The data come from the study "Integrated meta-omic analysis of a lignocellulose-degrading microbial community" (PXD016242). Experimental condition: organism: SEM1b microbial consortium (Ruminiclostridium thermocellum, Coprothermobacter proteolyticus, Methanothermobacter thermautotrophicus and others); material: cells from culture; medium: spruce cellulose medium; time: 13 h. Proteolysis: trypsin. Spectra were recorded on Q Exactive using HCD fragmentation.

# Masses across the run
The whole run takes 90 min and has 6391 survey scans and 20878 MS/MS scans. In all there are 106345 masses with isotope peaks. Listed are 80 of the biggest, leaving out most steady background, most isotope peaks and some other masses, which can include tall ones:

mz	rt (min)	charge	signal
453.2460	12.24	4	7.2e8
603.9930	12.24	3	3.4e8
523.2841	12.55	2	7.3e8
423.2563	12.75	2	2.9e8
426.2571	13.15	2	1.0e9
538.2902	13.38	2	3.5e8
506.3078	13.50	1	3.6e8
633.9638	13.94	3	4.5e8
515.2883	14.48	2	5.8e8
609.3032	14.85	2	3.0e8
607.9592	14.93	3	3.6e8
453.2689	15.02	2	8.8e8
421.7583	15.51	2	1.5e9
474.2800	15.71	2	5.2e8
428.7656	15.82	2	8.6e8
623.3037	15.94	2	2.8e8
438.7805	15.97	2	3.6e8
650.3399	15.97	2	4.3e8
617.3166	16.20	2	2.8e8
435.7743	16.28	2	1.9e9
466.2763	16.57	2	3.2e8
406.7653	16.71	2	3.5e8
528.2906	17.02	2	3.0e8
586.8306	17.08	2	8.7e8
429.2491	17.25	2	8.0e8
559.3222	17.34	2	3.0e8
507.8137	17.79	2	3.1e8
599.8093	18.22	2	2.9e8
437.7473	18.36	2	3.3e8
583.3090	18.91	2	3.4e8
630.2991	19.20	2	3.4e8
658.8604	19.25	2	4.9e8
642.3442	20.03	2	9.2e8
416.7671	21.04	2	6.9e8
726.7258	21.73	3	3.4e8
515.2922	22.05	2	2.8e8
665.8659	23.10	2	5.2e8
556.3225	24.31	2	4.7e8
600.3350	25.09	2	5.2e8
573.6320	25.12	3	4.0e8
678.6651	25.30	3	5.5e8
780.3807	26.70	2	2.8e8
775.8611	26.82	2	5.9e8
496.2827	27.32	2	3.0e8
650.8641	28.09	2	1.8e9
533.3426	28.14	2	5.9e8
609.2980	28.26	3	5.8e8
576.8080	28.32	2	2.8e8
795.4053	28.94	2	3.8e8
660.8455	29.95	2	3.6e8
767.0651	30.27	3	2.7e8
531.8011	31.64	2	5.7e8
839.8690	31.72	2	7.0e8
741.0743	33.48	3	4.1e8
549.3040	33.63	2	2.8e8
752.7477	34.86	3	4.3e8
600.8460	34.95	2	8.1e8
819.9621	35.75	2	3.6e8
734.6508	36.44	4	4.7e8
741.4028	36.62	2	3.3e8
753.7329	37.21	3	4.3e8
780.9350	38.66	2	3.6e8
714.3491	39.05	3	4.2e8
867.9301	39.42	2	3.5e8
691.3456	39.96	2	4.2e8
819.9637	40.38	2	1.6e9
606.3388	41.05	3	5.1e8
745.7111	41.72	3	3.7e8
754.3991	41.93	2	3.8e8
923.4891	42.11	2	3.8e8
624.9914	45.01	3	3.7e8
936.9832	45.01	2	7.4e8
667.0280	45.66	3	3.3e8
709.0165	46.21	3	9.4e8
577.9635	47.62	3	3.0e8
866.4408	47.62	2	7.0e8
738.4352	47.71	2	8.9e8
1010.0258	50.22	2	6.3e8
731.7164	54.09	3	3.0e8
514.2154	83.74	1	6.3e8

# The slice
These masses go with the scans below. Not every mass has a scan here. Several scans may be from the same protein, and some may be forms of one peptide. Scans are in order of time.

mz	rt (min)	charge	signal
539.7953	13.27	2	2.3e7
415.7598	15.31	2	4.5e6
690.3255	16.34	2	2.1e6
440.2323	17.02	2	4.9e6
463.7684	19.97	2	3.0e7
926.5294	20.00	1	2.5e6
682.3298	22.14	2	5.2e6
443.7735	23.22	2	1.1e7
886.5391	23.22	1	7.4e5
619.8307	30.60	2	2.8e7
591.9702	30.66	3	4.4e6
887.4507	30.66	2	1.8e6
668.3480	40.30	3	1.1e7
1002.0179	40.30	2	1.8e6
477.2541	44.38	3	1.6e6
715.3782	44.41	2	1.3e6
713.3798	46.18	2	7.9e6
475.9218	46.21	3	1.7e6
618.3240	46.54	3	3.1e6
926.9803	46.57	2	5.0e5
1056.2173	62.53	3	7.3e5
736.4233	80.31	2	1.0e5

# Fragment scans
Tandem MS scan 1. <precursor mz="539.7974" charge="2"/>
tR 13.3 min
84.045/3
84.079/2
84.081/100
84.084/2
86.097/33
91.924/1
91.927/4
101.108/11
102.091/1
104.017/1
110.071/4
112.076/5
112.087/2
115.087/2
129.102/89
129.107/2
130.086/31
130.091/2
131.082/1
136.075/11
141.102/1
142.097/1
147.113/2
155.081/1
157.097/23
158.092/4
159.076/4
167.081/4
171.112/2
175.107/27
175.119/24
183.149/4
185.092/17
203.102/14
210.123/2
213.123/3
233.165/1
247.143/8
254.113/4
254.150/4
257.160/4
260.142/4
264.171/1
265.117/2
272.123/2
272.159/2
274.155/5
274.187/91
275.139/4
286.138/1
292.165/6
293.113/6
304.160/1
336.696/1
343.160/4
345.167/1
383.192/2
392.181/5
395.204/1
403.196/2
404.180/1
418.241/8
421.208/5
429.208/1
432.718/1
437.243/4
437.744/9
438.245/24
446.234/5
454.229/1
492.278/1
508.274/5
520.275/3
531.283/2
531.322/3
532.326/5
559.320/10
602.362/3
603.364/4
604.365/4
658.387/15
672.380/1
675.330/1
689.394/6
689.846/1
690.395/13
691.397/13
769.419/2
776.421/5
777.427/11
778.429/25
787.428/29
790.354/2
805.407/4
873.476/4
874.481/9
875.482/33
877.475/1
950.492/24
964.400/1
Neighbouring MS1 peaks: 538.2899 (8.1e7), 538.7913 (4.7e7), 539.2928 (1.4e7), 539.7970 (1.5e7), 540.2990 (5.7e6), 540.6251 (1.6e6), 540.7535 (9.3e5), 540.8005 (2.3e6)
Best candidate: KYEVIGDVR
Posterior probability: 0.99
Peak labels: 84.081 [immonium K-NH3]; 274.187 [y2]; 86.097 [immonium L/I]; 787.428 [y7]; 950.492 [y8]; 175.119 [y1]; 658.387 [y6]; 136.075 [immonium Y]; 101.108 [a1]; 559.320 [y5]; 292.165 [b2]; 446.234 [y4]; 392.181 [int YEV]; 274.155 [b2-H2O]; 421.208 [b3]; 257.160 [y2-NH3]; 158.092 [y1-NH3]; 275.139 [b2-NH3]; 805.407 [b7]; 520.275 [b4]; 84.045 [immonium E-H2O]; 272.123 [int GDV]; 531.283 [prec-NH3(2+)]; 403.196 [b3-H2O]; 769.419 [y7-H2O]; 112.087 [immonium R-NH3]; 492.278 [a4]; 429.208 [y4-NH3]; 404.180 [b3-NH3]; 286.138 [int IGD]; 264.171 [a2]
Likely interfering peptide: TTPSSALGSVR, charge 2, m/z 538.29; its peaks: 203.102 [b2]; 418.241 [y4]; 531.322 [y5]; 602.362 [y6]; 689.394 [y7]; 776.421 [y8]; 873.476 [y9]

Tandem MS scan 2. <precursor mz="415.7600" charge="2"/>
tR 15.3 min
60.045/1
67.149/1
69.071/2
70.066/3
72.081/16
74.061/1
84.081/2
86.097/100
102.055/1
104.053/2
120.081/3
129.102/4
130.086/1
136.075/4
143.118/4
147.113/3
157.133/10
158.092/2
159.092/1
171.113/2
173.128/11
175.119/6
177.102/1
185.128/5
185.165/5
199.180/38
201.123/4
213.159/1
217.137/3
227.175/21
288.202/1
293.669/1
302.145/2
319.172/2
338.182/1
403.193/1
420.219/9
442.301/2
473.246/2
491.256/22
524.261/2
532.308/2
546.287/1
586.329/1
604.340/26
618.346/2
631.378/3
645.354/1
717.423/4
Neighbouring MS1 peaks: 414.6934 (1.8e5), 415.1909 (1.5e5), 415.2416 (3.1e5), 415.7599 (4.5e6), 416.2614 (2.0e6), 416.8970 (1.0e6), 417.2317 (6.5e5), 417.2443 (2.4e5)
Best candidate: LLIAC[Carbamidomethyl]IK
Posterior probability: 0.85
Other contenders: another sequence or form [0.15]
Peak labels: 86.097 [immonium L/I]; 199.180 [a2]; 604.340 [y5]; 491.256 [y4]; 227.175 [b2]; 420.219 [y3]; 129.102 [y1-H2O]; 717.423 [y6]; 147.113 [y1]; 473.246 [y4-H2O]; 130.086 [y1-NH3]; 403.193 [y3-NH3]

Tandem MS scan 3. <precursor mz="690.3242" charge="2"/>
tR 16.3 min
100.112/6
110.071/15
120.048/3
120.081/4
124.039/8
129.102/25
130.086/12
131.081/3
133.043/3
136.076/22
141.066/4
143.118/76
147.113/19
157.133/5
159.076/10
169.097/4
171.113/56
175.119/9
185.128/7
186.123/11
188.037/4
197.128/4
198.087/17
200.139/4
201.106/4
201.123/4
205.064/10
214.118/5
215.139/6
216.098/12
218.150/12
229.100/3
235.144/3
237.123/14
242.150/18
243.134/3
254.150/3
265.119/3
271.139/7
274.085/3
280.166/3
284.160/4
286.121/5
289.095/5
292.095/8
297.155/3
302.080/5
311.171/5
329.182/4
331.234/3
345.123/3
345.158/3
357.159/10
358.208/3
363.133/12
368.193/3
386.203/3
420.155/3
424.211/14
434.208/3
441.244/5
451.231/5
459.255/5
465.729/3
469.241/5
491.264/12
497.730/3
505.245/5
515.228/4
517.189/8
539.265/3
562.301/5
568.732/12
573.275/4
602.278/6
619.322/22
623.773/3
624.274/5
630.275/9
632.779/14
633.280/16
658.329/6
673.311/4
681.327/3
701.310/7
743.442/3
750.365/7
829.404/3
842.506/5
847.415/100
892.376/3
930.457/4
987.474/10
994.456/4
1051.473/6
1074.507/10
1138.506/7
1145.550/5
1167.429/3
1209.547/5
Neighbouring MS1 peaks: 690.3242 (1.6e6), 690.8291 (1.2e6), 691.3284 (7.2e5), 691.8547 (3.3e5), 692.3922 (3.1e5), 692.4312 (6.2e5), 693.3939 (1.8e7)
Best candidate: GIASGM[Oxidation]PMGAC[Carbamidomethyl]LAK
Posterior probability: 0.90
Peak labels: 847.415 [y8]; 143.118 [a2]; 171.113 [b2]; 129.102 [y1-H2O]; 619.322 [y6]; 147.113 [y1]; 242.150 [b3]; 198.087 [int ASG-H2O]; 424.211 [y8(2+)]; 363.133 [int ASGM[Oxidation]]; 130.086 [y1-NH3]; 218.150 [y2]; 491.264 [y4]; 216.098 [int ASG]; 357.159 [int PMGA]; 159.076 [int AS]; 1074.507 [y11-CH4SO]; 987.474 [y10-CH4SO]; 205.064 [int GM[Oxidation]]; 630.275 [int PMGAC[Carbamidomethyl]L]; 292.095 [int SGM[Oxidation]]; 517.189 [int PMGAC[Carbamidomethyl]]; 750.365 [y7]; 185.128 [int IA]; 1138.506 [y11]; 1051.473 [y10]; 658.329 [prec-CH4SO(2+)]; 157.133 [int IA-CO]; 469.241 [b6-CH4SO]; 289.095 [int GAC[Carbamidomethyl]]; 286.121 [int PMG]; 562.301 [y5]; 311.171 [b4-H2O]; 1209.547 [y12]; 1145.550 [y12-CH4SO]; 201.123 [y2-NH3]; 515.228 [b6-H2O]; 994.456 [y9]; 930.457 [y9-CH4SO]; 141.066 [int AS-H2O]; 200.139 [y2-H2O]; 201.106 [int PM-CO]; 329.182 [b4]; 681.327 [prec-H2O(2+)]; 133.043 [immonium C(cam)]; 229.100 [int PM]; 274.085 [int SGM[Oxidation]-H2O]; 465.729 [y9-CH4SO(2+)]; 345.158 [int AC[Carbamidomethyl]L]; 331.234 [y3]; 358.208 [a5]; 386.203 [b5]; 497.730 [y9(2+)]; 368.193 [b5-H2O]; 131.081 [int AS-CO]

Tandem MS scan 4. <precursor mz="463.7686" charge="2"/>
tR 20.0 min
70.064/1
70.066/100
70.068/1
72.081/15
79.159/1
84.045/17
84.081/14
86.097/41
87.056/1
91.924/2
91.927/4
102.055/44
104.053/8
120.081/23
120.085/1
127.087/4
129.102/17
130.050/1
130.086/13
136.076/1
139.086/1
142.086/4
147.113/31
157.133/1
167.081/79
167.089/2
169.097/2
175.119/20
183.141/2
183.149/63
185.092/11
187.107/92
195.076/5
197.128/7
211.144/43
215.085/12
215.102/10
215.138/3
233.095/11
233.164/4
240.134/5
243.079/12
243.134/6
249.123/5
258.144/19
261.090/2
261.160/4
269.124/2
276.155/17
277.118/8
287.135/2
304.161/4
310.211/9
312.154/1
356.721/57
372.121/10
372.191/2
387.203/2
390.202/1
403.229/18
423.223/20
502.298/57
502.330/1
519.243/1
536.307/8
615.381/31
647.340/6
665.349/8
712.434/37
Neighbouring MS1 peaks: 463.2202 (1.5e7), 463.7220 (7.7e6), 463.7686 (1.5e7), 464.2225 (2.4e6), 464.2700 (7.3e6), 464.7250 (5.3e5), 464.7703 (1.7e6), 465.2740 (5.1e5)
Best candidate: DVPLVVER
Posterior probability: 0.99
Peak labels: 70.066 [immonium P]; 187.107 [a2]; 183.149 [int PL-CO]; 502.298 [y4]; 356.721 [y6(2+)]; 102.055 [immonium E]; 211.144 [int PL]; 86.097 [immonium L/I]; 712.434 [y6]; 615.381 [y5]; 175.119 [y1]; 403.229 [y3]; 84.045 [immonium E-H2O]; 72.081 [immonium V]; 215.102 [b2]; 310.211 [int VPL]; 197.128 [int VP]; 304.161 [y2]; 287.135 [y2-NH3]; 312.154 [b3]

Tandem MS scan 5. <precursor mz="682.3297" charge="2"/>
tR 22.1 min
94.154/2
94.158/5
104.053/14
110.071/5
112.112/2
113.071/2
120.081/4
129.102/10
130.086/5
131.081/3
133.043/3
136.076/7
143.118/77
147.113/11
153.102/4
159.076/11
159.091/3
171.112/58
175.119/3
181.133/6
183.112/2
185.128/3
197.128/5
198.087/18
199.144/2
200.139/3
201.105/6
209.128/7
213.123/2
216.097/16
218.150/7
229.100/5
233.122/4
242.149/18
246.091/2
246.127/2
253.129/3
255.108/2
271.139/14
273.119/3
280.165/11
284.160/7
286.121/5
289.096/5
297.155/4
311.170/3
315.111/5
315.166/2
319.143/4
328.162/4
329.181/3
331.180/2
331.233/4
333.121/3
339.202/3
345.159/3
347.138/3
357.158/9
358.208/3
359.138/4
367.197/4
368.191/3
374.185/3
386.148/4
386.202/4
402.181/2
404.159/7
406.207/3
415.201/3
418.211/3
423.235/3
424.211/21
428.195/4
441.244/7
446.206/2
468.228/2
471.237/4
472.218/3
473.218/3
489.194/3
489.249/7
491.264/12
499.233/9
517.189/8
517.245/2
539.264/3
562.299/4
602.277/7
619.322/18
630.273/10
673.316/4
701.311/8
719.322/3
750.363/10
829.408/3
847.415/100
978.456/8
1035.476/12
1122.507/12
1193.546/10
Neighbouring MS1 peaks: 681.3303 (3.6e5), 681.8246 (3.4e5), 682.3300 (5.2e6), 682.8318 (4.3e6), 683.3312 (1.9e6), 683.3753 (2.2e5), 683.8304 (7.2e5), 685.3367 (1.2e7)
Compared with scan 3, this peptide measures about 15.99 Da lighter. Recurring here: scan 3's y2, y3, y4, y5, y6, y7, y8 and y8(2+). Shifted by that mass: scan 3's y9 to 978.456, y10 to 1035.476, y11 to 1122.507, y12 to 1193.546.
Best candidate: GIASGMPMGAC[Carbamidomethyl]LAK
Posterior probability: 0.99
Peak labels: 847.415 [y8]; 143.118 [a2]; 171.112 [b2]; 424.211 [y8(2+)]; 619.322 [y6]; 198.087 [int ASG-H2O]; 242.149 [b3]; 216.097 [int ASG]; 104.053 [immonium M]; 1122.507 [y11]; 491.264 [y4]; 1035.476 [y10]; 159.076 [int AS]; 147.113 [y1]; 630.273 [int PMGAC[Carbamidomethyl]L]; 129.102 [y1-H2O]; 750.363 [y7]; 1193.546 [y12]; 357.158 [int PMGA]; 499.233 [b6-H2O]; 517.189 [int PMGAC[Carbamidomethyl]]; 978.456 [y9]; 218.150 [y2]; 489.249 [a6]; 201.105 [int MP-CO]; 286.121 [int GMP]; 229.100 [int MP]; 130.086 [y1-NH3]; 289.096 [int GAC[Carbamidomethyl]]; 562.299 [y5]; 331.233 [y3]; 386.202 [b5]; 153.102 [b2-H2O]; 311.170 [b4-H2O]; 345.159 [int AC[Carbamidomethyl]L]; 329.181 [b4]; 131.081 [int AS-CO]; 358.208 [a5]; 368.191 [b5-H2O]; 347.138 [int ASGM]; 185.128 [int IA]; 133.043 [immonium C(cam)]; 200.139 [y2-H2O]; 402.181 [int GAC[Carbamidomethyl]L]; 517.245 [b6]

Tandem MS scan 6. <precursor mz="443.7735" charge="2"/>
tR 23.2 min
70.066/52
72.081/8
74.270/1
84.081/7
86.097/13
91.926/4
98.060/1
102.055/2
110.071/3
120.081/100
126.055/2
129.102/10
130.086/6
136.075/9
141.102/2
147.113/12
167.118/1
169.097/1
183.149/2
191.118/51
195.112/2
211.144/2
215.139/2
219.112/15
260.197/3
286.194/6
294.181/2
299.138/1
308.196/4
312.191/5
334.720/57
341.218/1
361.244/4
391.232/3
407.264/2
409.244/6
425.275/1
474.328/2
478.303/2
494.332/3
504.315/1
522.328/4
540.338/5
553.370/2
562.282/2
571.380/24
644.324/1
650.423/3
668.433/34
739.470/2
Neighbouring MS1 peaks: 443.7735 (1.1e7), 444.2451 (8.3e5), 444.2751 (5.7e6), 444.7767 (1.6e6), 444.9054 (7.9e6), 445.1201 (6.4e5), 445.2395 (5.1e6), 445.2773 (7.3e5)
Best candidate: FAPPLTLK
Posterior probability: 0.99
Peak labels: 120.081 [immonium F]; 334.720 [y6(2+)]; 70.066 [immonium P]; 191.118 [a2]; 668.433 [y6]; 571.380 [y5]; 219.112 [b2]; 86.097 [immonium L/I]; 147.113 [y1]; 129.102 [y1-H2O]; 84.081 [immonium K-NH3]; 130.086 [y1-NH3]; 286.194 [y5(2+)]; 409.244 [int PPLT]; 312.191 [int PLT]; 361.244 [y3]; 308.196 [int PPL]; 522.328 [int PPLTL]; 650.423 [y6-H2O]; 260.197 [y2]; 553.370 [y5-H2O]; 211.144 [int PL]; 474.328 [y4]; 739.470 [y7]; 141.102 [int AP-CO]; 294.181 [int PLT-H2O]; 215.139 [int LT]; 183.149 [int PL-CO]; 195.112 [int PP]; 425.275 [int PLTL]; 169.097 [int AP]; 167.118 [int PP-CO]

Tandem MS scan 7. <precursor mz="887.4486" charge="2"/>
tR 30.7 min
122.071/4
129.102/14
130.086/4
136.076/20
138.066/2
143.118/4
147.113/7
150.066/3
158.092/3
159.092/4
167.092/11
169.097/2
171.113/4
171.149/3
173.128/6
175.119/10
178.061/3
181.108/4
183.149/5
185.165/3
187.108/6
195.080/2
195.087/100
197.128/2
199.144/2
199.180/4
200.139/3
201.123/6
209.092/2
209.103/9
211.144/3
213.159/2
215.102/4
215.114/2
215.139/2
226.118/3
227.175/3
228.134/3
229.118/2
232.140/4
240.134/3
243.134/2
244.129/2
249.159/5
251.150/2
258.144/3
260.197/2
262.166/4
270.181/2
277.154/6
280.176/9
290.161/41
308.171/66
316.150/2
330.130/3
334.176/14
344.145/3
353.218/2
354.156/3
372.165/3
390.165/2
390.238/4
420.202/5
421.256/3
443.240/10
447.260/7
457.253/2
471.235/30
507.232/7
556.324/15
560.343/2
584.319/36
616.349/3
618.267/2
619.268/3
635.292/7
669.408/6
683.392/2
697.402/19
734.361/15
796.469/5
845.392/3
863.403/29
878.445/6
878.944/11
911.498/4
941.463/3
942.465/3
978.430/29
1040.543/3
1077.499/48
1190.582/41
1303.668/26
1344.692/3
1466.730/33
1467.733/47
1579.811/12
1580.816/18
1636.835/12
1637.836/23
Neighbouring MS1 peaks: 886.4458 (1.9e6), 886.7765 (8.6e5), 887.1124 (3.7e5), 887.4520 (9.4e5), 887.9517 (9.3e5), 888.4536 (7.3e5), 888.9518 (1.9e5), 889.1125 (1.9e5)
Best candidate: HGIYLIVDEVQSGMGR
Posterior probability: 0.99
Peak labels: 195.087 [b2]; 308.171 [b3]; 1077.499 [y10]; 1467.733 [y13+i]; 1190.582 [y11]; 290.161 [b3-H2O]; 584.319 [b5]; 1466.730 [y13]; 471.235 [b4]; 863.403 [y8]; 978.430 [y9]; 1303.668 [y12]; 1637.836 [y15+i]; 136.076 [immonium Y]; 697.402 [b6]; 1580.816 [y14+i]; 556.324 [a5]; 734.361 [y7]; 334.176 [int GIY]; 1579.811 [y14]; 1636.835 [y15]; 167.092 [a2]; 878.944 [prec-NH3(2+)]; 443.240 [a4]; 175.119 [y1]; 280.176 [a3]; 635.292 [y6]; 507.232 [y5]; 447.260 [int GIYL]; 187.108 [int VD-CO]; 277.154 [int IY]; 669.408 [a6]; 201.123 [int EV-CO]; 878.445 [prec-H2O(2+)]; 249.159 [int IY-CO]; 796.469 [b7]; 420.202 [y4]; 143.118 [int GI-CO]; 232.140 [y2]; 911.498 [b8]; 199.180 [int LI-CO]; 390.238 [int IYL]; 171.113 [int GI]; 215.102 [int VD]; 344.145 [int VDE]; 845.392 [y8-H2O]; 1040.543 [b9]; 200.139 [int VQ-CO]; 185.165 [int IV-CO]; 227.175 [int LI]; 228.134 [int VQ]; 158.092 [y1-NH3]; 618.267 [y6-NH3]; 213.159 [int IV]; 215.114 [y2-NH3]; 229.118 [int EV]

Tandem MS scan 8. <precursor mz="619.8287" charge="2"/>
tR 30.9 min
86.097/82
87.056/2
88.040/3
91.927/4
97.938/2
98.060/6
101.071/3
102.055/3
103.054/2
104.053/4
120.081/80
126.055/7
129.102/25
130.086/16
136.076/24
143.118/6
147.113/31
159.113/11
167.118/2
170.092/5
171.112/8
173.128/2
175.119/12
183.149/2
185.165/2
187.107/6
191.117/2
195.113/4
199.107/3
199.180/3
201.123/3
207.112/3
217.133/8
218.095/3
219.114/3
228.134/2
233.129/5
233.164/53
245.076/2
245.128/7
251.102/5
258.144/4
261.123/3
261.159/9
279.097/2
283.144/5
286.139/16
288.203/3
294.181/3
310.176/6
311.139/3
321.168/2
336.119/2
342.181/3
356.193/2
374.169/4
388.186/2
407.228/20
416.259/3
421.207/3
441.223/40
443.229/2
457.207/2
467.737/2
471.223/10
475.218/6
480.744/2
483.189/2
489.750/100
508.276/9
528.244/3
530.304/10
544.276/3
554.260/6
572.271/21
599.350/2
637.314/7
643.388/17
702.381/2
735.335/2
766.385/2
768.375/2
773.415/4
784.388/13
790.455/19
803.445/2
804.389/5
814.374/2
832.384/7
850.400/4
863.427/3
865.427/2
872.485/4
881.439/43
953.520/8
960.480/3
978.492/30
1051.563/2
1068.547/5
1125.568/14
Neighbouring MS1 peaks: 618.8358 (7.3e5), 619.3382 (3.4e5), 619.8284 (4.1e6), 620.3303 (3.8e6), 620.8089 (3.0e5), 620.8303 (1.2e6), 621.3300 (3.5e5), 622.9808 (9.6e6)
Best candidate: IGDYFINQLR
Posterior probability: 0.99
Peak labels: 86.097 [immonium L/I]; 120.081 [immonium F]; 136.076 [immonium Y]; 790.455 [y6]; 643.388 [y5]; 286.139 [b3]; 1125.568 [y9]; 175.119 [y1]; 530.304 [y4]; 171.112 [b2]; 953.520 [y7]; 143.118 [a2]; 1068.547 [y8]; 258.144 [a3]; 416.259 [y3]; 101.071 [immonium Q]; 88.040 [immonium D]; 288.203 [y2]; 336.119 [int GDY]; 87.056 [immonium N]; 356.193 [int INQ]; 483.189 [int GDYF]
Likely interfering peptide: FLPPFETPYK, charge 2, m/z 619.83; its peaks: 147.113 [y1]; 261.159 [b2]; 310.176 [y2]; 407.228 [y3]; 508.276 [y4]; 637.314 [y5]; 784.388 [y6]; 881.439 [y7]; 978.492 [y8]

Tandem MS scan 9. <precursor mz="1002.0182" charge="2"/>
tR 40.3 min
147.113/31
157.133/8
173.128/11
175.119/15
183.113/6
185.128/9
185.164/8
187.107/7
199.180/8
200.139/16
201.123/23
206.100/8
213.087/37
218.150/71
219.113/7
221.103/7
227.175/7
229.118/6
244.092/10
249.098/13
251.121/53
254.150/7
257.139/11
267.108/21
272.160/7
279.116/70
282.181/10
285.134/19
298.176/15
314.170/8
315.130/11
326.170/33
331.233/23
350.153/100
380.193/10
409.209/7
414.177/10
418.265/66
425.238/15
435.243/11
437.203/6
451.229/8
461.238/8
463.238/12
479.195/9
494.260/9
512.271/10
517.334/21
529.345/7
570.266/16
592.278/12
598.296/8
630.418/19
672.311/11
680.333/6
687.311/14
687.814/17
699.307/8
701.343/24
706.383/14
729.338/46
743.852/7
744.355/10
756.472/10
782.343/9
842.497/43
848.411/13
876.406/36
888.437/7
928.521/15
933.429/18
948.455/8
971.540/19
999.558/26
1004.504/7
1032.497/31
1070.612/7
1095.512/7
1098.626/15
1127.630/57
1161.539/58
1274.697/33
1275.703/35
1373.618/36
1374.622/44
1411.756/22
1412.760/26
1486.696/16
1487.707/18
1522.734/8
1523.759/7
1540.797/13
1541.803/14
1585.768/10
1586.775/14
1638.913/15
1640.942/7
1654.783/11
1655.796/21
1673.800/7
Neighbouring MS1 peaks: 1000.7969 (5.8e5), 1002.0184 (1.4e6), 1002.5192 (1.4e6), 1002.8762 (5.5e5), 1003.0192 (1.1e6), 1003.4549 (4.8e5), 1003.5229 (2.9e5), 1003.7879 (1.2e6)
Best candidate: MFAIEHFGVEPDIVSIAK
Posterior probability: 0.99
Peak labels: 350.153 [b3]; 218.150 [y2]; 279.116 [b2]; 418.265 [y4]; 1161.539 [b10]; 1127.630 [y11]; 251.121 [a2]; 729.338 [b6]; 1374.622 [b12+i]; 842.497 [y8]; 213.087 [int PD]; 876.406 [b7]; 1373.618 [b12]; 1275.703 [y12+i]; 1274.697 [y12]; 326.170 [int VEP]; 1032.497 [b9]; 147.113 [y1]; 1412.760 [y13+i]; 701.343 [a6]; 331.233 [y3]; 201.123 [y2-NH3]; 1411.756 [y13]; 517.334 [y5]; 267.108 [int EH]; 1655.796 [b15-H2O+i]; 630.418 [y6]; 285.134 [int HF]; 971.540 [y9]; 1487.707 [b13+i]; 933.429 [b8]; 687.814 [b12(2+)+i]; 200.139 [y2-H2O]; 1486.696 [b13]; 425.238 [int PDIV]; 706.383 [y13(2+)]; 687.311 [b12(2+)]; 1586.775 [b14+i]; 1541.803 [y14+i]; 848.411 [a7]; 1540.797 [y14]; 249.098 [int EH-H2O]; 463.238 [b4]; 592.278 [b5]; 257.139 [int HF-CO]; 435.243 [a4]; 1654.783 [b15-H2O]; 512.271 [int PDIVS]; 744.355 [b13(2+)+i]; 1585.768 [b14]; 414.177 [int EHF]; 380.193 [int IEH]; 185.128 [int AI]; 157.133 [int AI-CO]; 461.238 [int FAIE]; 451.229 [int AIEH]; 314.170 [int AIE]; 1070.612 [y10]; 272.160 [int SIA]; 187.107 [int VS]; 1523.759 [y14-NH3]; 219.113 [int FA]; 1004.504 [a9]; 743.852 [b13(2+)]; 254.150 [int SIA-H2O]; 229.118 [int VE]

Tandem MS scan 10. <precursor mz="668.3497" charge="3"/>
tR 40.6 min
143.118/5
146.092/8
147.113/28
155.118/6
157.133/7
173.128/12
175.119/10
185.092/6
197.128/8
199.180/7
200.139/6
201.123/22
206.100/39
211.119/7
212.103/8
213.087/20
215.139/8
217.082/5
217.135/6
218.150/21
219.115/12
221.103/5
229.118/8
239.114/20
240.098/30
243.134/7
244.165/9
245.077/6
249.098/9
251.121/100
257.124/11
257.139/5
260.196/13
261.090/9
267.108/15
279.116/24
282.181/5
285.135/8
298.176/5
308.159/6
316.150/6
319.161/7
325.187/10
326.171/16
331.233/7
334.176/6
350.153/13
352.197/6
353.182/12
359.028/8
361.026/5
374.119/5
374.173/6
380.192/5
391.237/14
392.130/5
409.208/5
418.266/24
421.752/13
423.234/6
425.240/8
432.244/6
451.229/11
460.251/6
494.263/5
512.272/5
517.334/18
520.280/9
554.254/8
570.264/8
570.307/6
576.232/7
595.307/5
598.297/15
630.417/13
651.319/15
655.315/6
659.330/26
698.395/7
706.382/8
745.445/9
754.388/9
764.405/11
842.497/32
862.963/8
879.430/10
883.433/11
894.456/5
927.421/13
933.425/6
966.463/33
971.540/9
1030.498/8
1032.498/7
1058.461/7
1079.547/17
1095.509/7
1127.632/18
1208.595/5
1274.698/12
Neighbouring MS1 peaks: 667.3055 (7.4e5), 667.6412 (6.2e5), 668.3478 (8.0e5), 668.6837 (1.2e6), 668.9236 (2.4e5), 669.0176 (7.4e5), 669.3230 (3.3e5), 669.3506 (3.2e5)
The same neutral mass as scan 9, at another charge and at about the same time. Recurring here: that scan's y4, y5, y6, y8, y9, y11, y12 and y13(2+).
Best candidate: MFAIEHFGVEPDIVSIAK
Posterior probability: 0.99
Peak labels: 251.121 [a2]; 842.497 [y8]; 147.113 [y1]; 418.266 [y4]; 279.116 [b2]; 201.123 [y2-NH3]; 218.150 [y2]; 1127.632 [y11]; 517.334 [y5]; 326.171 [int VEP]; 630.417 [y6]; 350.153 [b3]; 421.752 [y8(2+)]; 1274.698 [y12]; 451.229 [int AIEH]; 745.445 [y7]; 971.540 [y9]; 706.382 [y13(2+)]; 862.963 [y16(2+)]; 425.240 [int PDIV]; 331.233 [y3]; 1032.498 [b9]; 933.425 [b8]; 200.139 [y2-H2O]; 308.159 [int VEP-H2O]; 380.192 [int IEH]; 512.272 [int PDIVS]

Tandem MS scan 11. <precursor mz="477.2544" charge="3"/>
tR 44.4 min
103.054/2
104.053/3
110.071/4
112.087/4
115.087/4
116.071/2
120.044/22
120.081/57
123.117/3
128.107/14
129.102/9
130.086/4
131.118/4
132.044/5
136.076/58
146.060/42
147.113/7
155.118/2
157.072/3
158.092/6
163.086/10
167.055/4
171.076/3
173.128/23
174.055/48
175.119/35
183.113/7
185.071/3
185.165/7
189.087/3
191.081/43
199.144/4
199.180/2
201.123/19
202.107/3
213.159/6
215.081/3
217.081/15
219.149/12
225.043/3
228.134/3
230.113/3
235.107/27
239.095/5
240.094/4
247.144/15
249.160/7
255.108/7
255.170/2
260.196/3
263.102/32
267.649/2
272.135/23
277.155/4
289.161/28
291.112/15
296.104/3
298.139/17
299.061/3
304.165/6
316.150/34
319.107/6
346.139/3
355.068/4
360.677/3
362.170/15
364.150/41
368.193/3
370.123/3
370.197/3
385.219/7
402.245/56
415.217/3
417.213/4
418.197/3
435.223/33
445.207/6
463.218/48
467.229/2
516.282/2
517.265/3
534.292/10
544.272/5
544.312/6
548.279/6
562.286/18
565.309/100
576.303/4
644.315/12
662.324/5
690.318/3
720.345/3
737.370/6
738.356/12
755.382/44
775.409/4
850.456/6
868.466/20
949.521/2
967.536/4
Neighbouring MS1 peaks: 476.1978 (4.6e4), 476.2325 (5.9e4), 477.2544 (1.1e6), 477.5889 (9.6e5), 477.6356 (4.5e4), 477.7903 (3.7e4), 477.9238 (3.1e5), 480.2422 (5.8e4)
Best candidate: VTDFVIW[Trp->Kynurenin]YLNR
Posterior probability: 0.90
Peak labels: 565.309 [y4]; 136.076 [immonium Y]; 120.081 [immonium F]; 402.245 [y3]; 463.218 [b4]; 755.382 [y5]; 364.150 [int TDF]; 175.119 [y1]; 316.150 [b3]; 435.223 [a4]; 263.102 [int DF]; 289.161 [y2]; 235.107 [int DF-CO]; 173.128 [a2]; 272.135 [y2-NH3]; 868.466 [y6]; 201.123 [b2]; 562.286 [b5]; 298.139 [b3-H2O]; 247.144 [int FV]; 217.081 [int TD]; 362.170 [int DFV]; 738.356 [y5-NH3]; 219.149 [int FV-CO]; 534.292 [a5]; 249.160 [int YL-CO]; 185.165 [int VI-CO]; 385.219 [y3-NH3]; 183.113 [b2-H2O]; 213.159 [int VI]; 158.092 [y1-NH3]; 304.165 [int IW[Trp->Kynurenin]]; 548.279 [y4-NH3]; 445.207 [b4-H2O]; 544.272 [b5-H2O]; 277.155 [int YL]; 967.536 [y7]; 112.087 [immonium R-NH3]; 228.134 [int LN]; 189.087 [int TD-CO]; 346.139 [int TDF-H2O]; 467.229 [int IW[Trp->Kynurenin]Y]

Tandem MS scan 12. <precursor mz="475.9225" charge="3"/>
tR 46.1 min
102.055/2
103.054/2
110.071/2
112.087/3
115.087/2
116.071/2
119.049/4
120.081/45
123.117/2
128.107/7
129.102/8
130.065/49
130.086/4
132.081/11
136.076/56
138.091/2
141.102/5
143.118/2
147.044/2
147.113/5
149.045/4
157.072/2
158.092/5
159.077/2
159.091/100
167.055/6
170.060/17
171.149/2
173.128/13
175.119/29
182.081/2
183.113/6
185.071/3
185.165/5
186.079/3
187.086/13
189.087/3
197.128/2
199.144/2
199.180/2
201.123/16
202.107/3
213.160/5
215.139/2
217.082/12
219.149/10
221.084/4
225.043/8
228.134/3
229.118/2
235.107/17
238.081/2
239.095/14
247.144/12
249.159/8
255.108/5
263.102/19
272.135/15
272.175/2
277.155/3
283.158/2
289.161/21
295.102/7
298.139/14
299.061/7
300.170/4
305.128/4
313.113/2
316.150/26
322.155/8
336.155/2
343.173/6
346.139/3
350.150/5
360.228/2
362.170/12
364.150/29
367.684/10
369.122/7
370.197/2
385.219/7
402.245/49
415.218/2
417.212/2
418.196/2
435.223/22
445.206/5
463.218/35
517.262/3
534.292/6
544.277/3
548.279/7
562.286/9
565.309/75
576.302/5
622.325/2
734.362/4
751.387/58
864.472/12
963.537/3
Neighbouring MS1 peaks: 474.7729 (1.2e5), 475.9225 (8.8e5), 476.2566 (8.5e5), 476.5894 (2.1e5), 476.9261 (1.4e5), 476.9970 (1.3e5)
Relative to scan 11, the neutral mass is about 4.00 Da lighter. The peaks in common include scan 11's b2, b3, b4, b5, y1, y2, y3 and y4. Moved by the same mass: scan 11's y5 to 751.387, y6 to 864.472, y7 to 963.537.
Best candidate: VTDFVIWYLNR
Posterior probability: 0.99
Peak labels: 159.091 [immonium W]; 565.309 [y4]; 751.387 [y5]; 136.076 [immonium Y]; 402.245 [y3]; 120.081 [immonium F]; 463.218 [b4]; 175.119 [y1]; 364.150 [int TDF]; 316.150 [b3]; 435.223 [a4]; 289.161 [y2]; 263.102 [int DF]; 235.107 [int DF-CO]; 201.123 [b2]; 272.135 [y2-NH3]; 298.139 [b3-H2O]; 173.128 [a2]; 362.170 [int DFV]; 247.144 [int FV]; 217.082 [int TD]; 864.472 [y6]; 367.684 [y5-NH3(2+)]; 219.149 [int FV-CO]; 562.286 [b5]; 249.159 [int YL-CO]; 322.155 [int WY-CO]; 385.219 [y3-NH3]; 548.279 [y4-NH3]; 183.113 [b2-H2O]; 534.292 [a5]; 185.165 [int VI-CO]; 350.150 [int WY]; 158.092 [y1-NH3]; 213.160 [int VI]; 445.206 [b4-H2O]; 734.362 [y5-NH3]; 300.170 [int IW]; 228.134 [int LN]; 277.155 [int YL]; 346.139 [int TDF-H2O]; 112.087 [immonium R-NH3]; 544.277 [b5-H2O]; 189.087 [int TD-CO]; 963.537 [y7]; 272.175 [int IW-CO]; 360.228 [int FVI]; 283.158 [y4(2+)]

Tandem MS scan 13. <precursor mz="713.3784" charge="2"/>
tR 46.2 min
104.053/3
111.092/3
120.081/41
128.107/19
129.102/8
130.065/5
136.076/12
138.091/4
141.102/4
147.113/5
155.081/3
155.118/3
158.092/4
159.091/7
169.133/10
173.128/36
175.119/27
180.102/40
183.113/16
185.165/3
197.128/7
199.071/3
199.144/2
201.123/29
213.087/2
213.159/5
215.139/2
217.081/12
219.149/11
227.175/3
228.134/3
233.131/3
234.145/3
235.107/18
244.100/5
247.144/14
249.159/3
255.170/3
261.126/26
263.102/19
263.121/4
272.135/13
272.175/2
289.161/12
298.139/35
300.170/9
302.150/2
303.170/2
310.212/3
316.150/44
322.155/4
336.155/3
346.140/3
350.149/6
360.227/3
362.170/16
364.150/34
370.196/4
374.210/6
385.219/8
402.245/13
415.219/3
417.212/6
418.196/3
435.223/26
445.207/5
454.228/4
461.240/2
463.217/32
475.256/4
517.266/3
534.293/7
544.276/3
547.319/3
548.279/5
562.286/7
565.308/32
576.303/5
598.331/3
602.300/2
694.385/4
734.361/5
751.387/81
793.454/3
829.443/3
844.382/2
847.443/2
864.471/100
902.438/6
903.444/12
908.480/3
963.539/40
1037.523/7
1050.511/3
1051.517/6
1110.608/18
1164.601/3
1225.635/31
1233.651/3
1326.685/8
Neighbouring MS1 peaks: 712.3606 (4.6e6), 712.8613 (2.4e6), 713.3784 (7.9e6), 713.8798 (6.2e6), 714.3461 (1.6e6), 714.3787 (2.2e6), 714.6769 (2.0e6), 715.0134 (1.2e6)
The same neutral mass as scan 12, at another charge and at about the same time. Shared peaks include scan 12's b5, y1, y2, y3, y4, y5, y6 and y7.
Best candidate: VTDFVIWYLNR
Posterior probability: 0.99
Peak labels: 864.471 [y6]; 751.387 [y5]; 316.150 [b3]; 120.081 [immonium F]; 963.539 [y7]; 173.128 [a2]; 298.139 [b3-H2O]; 364.150 [int TDF]; 565.308 [y4]; 463.217 [b4]; 1225.635 [y9]; 201.123 [b2]; 175.119 [y1]; 435.223 [a4]; 263.102 [int DF]; 235.107 [int DF-CO]; 1110.608 [y8]; 362.170 [int DFV]; 183.113 [b2-H2O]; 247.144 [int FV]; 272.135 [y2-NH3]; 402.245 [y3]; 217.081 [int TD]; 136.076 [immonium Y]; 289.161 [y2]; 219.149 [int FV-CO]; 300.170 [int IW]; 385.219 [y3-NH3]; 1326.685 [y10]; 562.286 [b5]; 534.293 [a5]; 159.091 [immonium W]; 350.149 [int WY]; 445.207 [b4-H2O]; 734.361 [y5-NH3]; 548.279 [y4-NH3]; 213.159 [int VI]; 322.155 [int WY-CO]; 475.256 [int DFVI]; 158.092 [y1-NH3]; 360.227 [int FVI]; 544.276 [b5-H2O]; 185.165 [int VI-CO]; 346.140 [int TDF-H2O]; 228.134 [int LN]; 199.071 [int TD-H2O]; 847.443 [y6-NH3]; 272.175 [int IW-CO]

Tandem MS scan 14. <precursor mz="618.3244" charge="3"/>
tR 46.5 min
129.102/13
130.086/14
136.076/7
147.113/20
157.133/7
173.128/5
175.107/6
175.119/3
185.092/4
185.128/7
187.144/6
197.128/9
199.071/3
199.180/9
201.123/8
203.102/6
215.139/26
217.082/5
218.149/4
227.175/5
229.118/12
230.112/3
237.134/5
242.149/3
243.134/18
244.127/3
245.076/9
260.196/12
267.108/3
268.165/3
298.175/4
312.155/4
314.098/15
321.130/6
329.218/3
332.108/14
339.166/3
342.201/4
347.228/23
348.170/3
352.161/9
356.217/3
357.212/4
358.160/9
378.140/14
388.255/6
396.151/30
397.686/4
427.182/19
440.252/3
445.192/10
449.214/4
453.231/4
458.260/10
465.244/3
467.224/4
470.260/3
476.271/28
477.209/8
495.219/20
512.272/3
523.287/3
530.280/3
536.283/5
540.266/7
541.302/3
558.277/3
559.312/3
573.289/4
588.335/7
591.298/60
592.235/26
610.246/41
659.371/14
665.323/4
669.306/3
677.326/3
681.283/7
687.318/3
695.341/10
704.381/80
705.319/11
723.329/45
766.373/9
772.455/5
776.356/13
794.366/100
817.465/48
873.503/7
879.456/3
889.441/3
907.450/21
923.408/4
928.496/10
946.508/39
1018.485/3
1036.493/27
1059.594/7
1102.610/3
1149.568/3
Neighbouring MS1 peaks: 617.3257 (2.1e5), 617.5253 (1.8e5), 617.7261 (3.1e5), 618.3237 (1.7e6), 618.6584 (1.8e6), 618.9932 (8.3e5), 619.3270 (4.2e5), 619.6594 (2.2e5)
Best candidate: EEHVDIAIEILDESIK
Posterior probability: 0.99
Peak labels: 794.366 [b7]; 704.381 [y6]; 591.298 [y5]; 817.465 [y7]; 723.329 [b6]; 610.246 [b5]; 946.508 [y8]; 396.151 [b3]; 476.271 [y4]; 1036.493 [b9]; 592.235 [b5-H2O]; 215.139 [int IE-CO]; 347.228 [y3]; 907.450 [b8]; 147.113 [y1]; 495.219 [b4]; 243.134 [int IE]; 314.098 [int DES-H2O]; 130.086 [y1-NH3]; 378.140 [b3-H2O]; 332.108 [int DES]; 776.356 [b7-H2O]; 129.102 [y1-H2O]; 229.118 [int DI]; 260.196 [y2]; 705.319 [b6-H2O]; 458.260 [y4-H2O]; 928.496 [y8-H2O]; 445.192 [int LDES]; 199.180 [int IL-CO]; 245.076 [int DE]; 358.160 [int LDE]; 766.373 [a7]; 352.161 [int HVD]; 201.123 [int SI]; 477.209 [b4-H2O]; 185.128 [int IA]; 1059.594 [y9]; 157.133 [int IA-CO]; 227.175 [int IL]; 217.082 [int ES]; 173.128 [int SI-CO]; 237.134 [int HV]; 397.686 [b7(2+)]; 342.201 [int ILD]; 467.224 [a4]; 573.289 [y5-H2O]; 267.108 [int EH]; 879.456 [a8]; 465.244 [y8-NH3(2+)]; 1149.568 [b10]; 199.071 [int ES-H2O]; 329.218 [y3-H2O]; 356.217 [int IEI]; 889.441 [b8-H2O]; 1018.485 [b9-H2O]

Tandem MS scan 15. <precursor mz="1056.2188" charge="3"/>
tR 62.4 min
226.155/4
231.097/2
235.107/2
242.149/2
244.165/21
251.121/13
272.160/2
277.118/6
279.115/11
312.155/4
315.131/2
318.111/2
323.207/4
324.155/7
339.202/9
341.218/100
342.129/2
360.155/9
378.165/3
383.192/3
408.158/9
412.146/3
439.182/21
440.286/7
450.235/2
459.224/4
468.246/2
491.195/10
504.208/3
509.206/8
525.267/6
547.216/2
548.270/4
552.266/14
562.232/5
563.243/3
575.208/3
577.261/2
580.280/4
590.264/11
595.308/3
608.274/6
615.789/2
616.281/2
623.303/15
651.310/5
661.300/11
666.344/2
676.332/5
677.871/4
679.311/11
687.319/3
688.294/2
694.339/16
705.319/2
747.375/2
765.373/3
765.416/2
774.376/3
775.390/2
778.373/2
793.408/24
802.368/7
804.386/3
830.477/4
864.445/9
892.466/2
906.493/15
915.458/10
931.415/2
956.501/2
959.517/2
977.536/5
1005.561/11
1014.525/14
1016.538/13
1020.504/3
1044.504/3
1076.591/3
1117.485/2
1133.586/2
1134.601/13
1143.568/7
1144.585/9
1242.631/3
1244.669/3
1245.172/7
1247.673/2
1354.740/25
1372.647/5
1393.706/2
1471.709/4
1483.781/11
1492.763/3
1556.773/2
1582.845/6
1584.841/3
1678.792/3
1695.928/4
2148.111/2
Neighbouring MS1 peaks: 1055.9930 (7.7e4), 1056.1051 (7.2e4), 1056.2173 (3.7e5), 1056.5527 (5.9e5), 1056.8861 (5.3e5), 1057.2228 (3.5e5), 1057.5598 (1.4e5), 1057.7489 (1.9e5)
Best candidate: MFETVAPPED[Methyl]VAAVLVEPIQGEGGYIVPPK
Posterior probability: 0.50
Other contenders: MFETVAPPE[Methyl]DVAAVLVEPIQGEGGYIVPPK [0.25]; another sequence or form [0.25]
Same sequence; the site is what is uncertain.
Peak labels under the best match: 341.218 [y3]; 1354.740 [y13]; 244.165 [y2]; 623.303 [int PPED[Methyl]VA]; 552.266 [int PPED[Methyl]V]; 1016.538 [y10]; 251.121 [a2]; 661.300 [b6-H2O]; 279.115 [b2]; 1483.781 [y14]; 679.311 [b6]; 590.264 [b5-H2O]; 491.195 [b4-H2O]; 408.158 [b3]; 339.202 [int PIQ]; 360.155 [int FET-H2O]; 509.206 [b4]; 440.286 [y4]; 1245.172 [y24(2+)+i]; 324.155 [int PPE]; 525.267 [int PIQGE]; 1582.845 [y15]; 608.274 [b5]; 277.118 [int FE]; 1372.647 [b13]; 830.477 [y8]; 677.871 [y13(2+)]; 1471.709 [b14]; 323.207 [y3-H2O]; 580.280 [a5]; 226.155 [y2-H2O]; 1695.928 [y16]; 378.165 [int FET]; 1244.669 [y24(2+)]; 315.131 [int QGE]; 231.097 [int ET]; 272.160 [int TVA]; 468.246 [int EPIQ]; 959.517 [y9]; 242.149 [int IQ]

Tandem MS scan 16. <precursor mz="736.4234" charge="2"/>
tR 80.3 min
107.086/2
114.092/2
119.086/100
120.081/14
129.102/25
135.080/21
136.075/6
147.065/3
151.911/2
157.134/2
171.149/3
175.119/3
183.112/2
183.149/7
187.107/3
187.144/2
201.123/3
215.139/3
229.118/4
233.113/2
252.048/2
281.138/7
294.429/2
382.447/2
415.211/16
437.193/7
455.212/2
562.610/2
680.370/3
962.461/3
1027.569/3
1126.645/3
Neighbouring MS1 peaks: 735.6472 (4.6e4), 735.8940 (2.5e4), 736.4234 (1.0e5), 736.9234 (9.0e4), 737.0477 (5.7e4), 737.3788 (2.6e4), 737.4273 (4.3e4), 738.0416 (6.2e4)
Best candidate: no peptide assigned

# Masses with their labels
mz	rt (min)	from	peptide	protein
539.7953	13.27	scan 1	KYEVIGDVR	4-aminobutyrate aminotransferase (B5Y9D6)
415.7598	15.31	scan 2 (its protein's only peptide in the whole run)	LLIAC[Carbamidomethyl]IK	ilvD (rests on one peptide)
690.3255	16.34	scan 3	GIASGM[Oxidation]PMGAC[Carbamidomethyl]LAK	4-aminobutyrate aminotransferase (B5Y9D6)
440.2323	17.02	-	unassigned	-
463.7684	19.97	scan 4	DVPLVVER	4-aminobutyrate aminotransferase (B5Y9D6)
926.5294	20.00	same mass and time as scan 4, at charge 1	DVPLVVER	4-aminobutyrate aminotransferase (B5Y9D6)
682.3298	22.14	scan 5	GIASGMPMGAC[Carbamidomethyl]LAK	4-aminobutyrate aminotransferase (B5Y9D6)
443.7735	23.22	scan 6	FAPPLTLK	4-aminobutyrate aminotransferase (B5Y9D6)
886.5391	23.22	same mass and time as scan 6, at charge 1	FAPPLTLK	4-aminobutyrate aminotransferase (B5Y9D6)
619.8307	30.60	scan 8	IGDYFINQLR	4-aminobutyrate aminotransferase (B5Y9D6)
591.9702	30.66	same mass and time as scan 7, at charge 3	HGIYLIVDEVQSGMGR	4-aminobutyrate aminotransferase (B5Y9D6)
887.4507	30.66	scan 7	HGIYLIVDEVQSGMGR	4-aminobutyrate aminotransferase (B5Y9D6)
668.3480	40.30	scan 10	MFAIEHFGVEPDIVSIAK	4-aminobutyrate aminotransferase (B5Y9D6)
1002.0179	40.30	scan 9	MFAIEHFGVEPDIVSIAK	4-aminobutyrate aminotransferase (B5Y9D6)
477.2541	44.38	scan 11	VTDFVIW[Trp->Kynurenin]YLNR	4-aminobutyrate aminotransferase (B5Y9D6)
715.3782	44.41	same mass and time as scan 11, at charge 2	VTDFVIW[Trp->Kynurenin]YLNR	4-aminobutyrate aminotransferase (B5Y9D6)
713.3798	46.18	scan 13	VTDFVIWYLNR	4-aminobutyrate aminotransferase (B5Y9D6)
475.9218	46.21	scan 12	VTDFVIWYLNR	4-aminobutyrate aminotransferase (B5Y9D6)
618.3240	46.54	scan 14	EEHVDIAIEILDESIK	4-aminobutyrate aminotransferase (B5Y9D6)
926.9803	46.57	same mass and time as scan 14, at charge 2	EEHVDIAIEILDESIK	4-aminobutyrate aminotransferase (B5Y9D6)
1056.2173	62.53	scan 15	MFETVAPPED[Methyl]VAAVLVEPIQGEGGYIVPPK (only a guess)	4-aminobutyrate aminotransferase (B5Y9D6), if the peptide is right
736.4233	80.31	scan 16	unassigned	-

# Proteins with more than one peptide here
- Scans 1, 3, 4, 5, 6, 7, 8, 9, 10, 11, 12, 13 and 14: 9 peptides of 4-aminobutyrate aminotransferase (COPRO5265_1072, B5Y9D6, Coprothermobacter proteolyticus). These scans cover residues 33-40, 197-207, 250-265, 269-300, 343-352, 357-365 and 413-436 of its 440 residues. Scan 15 may belong here too.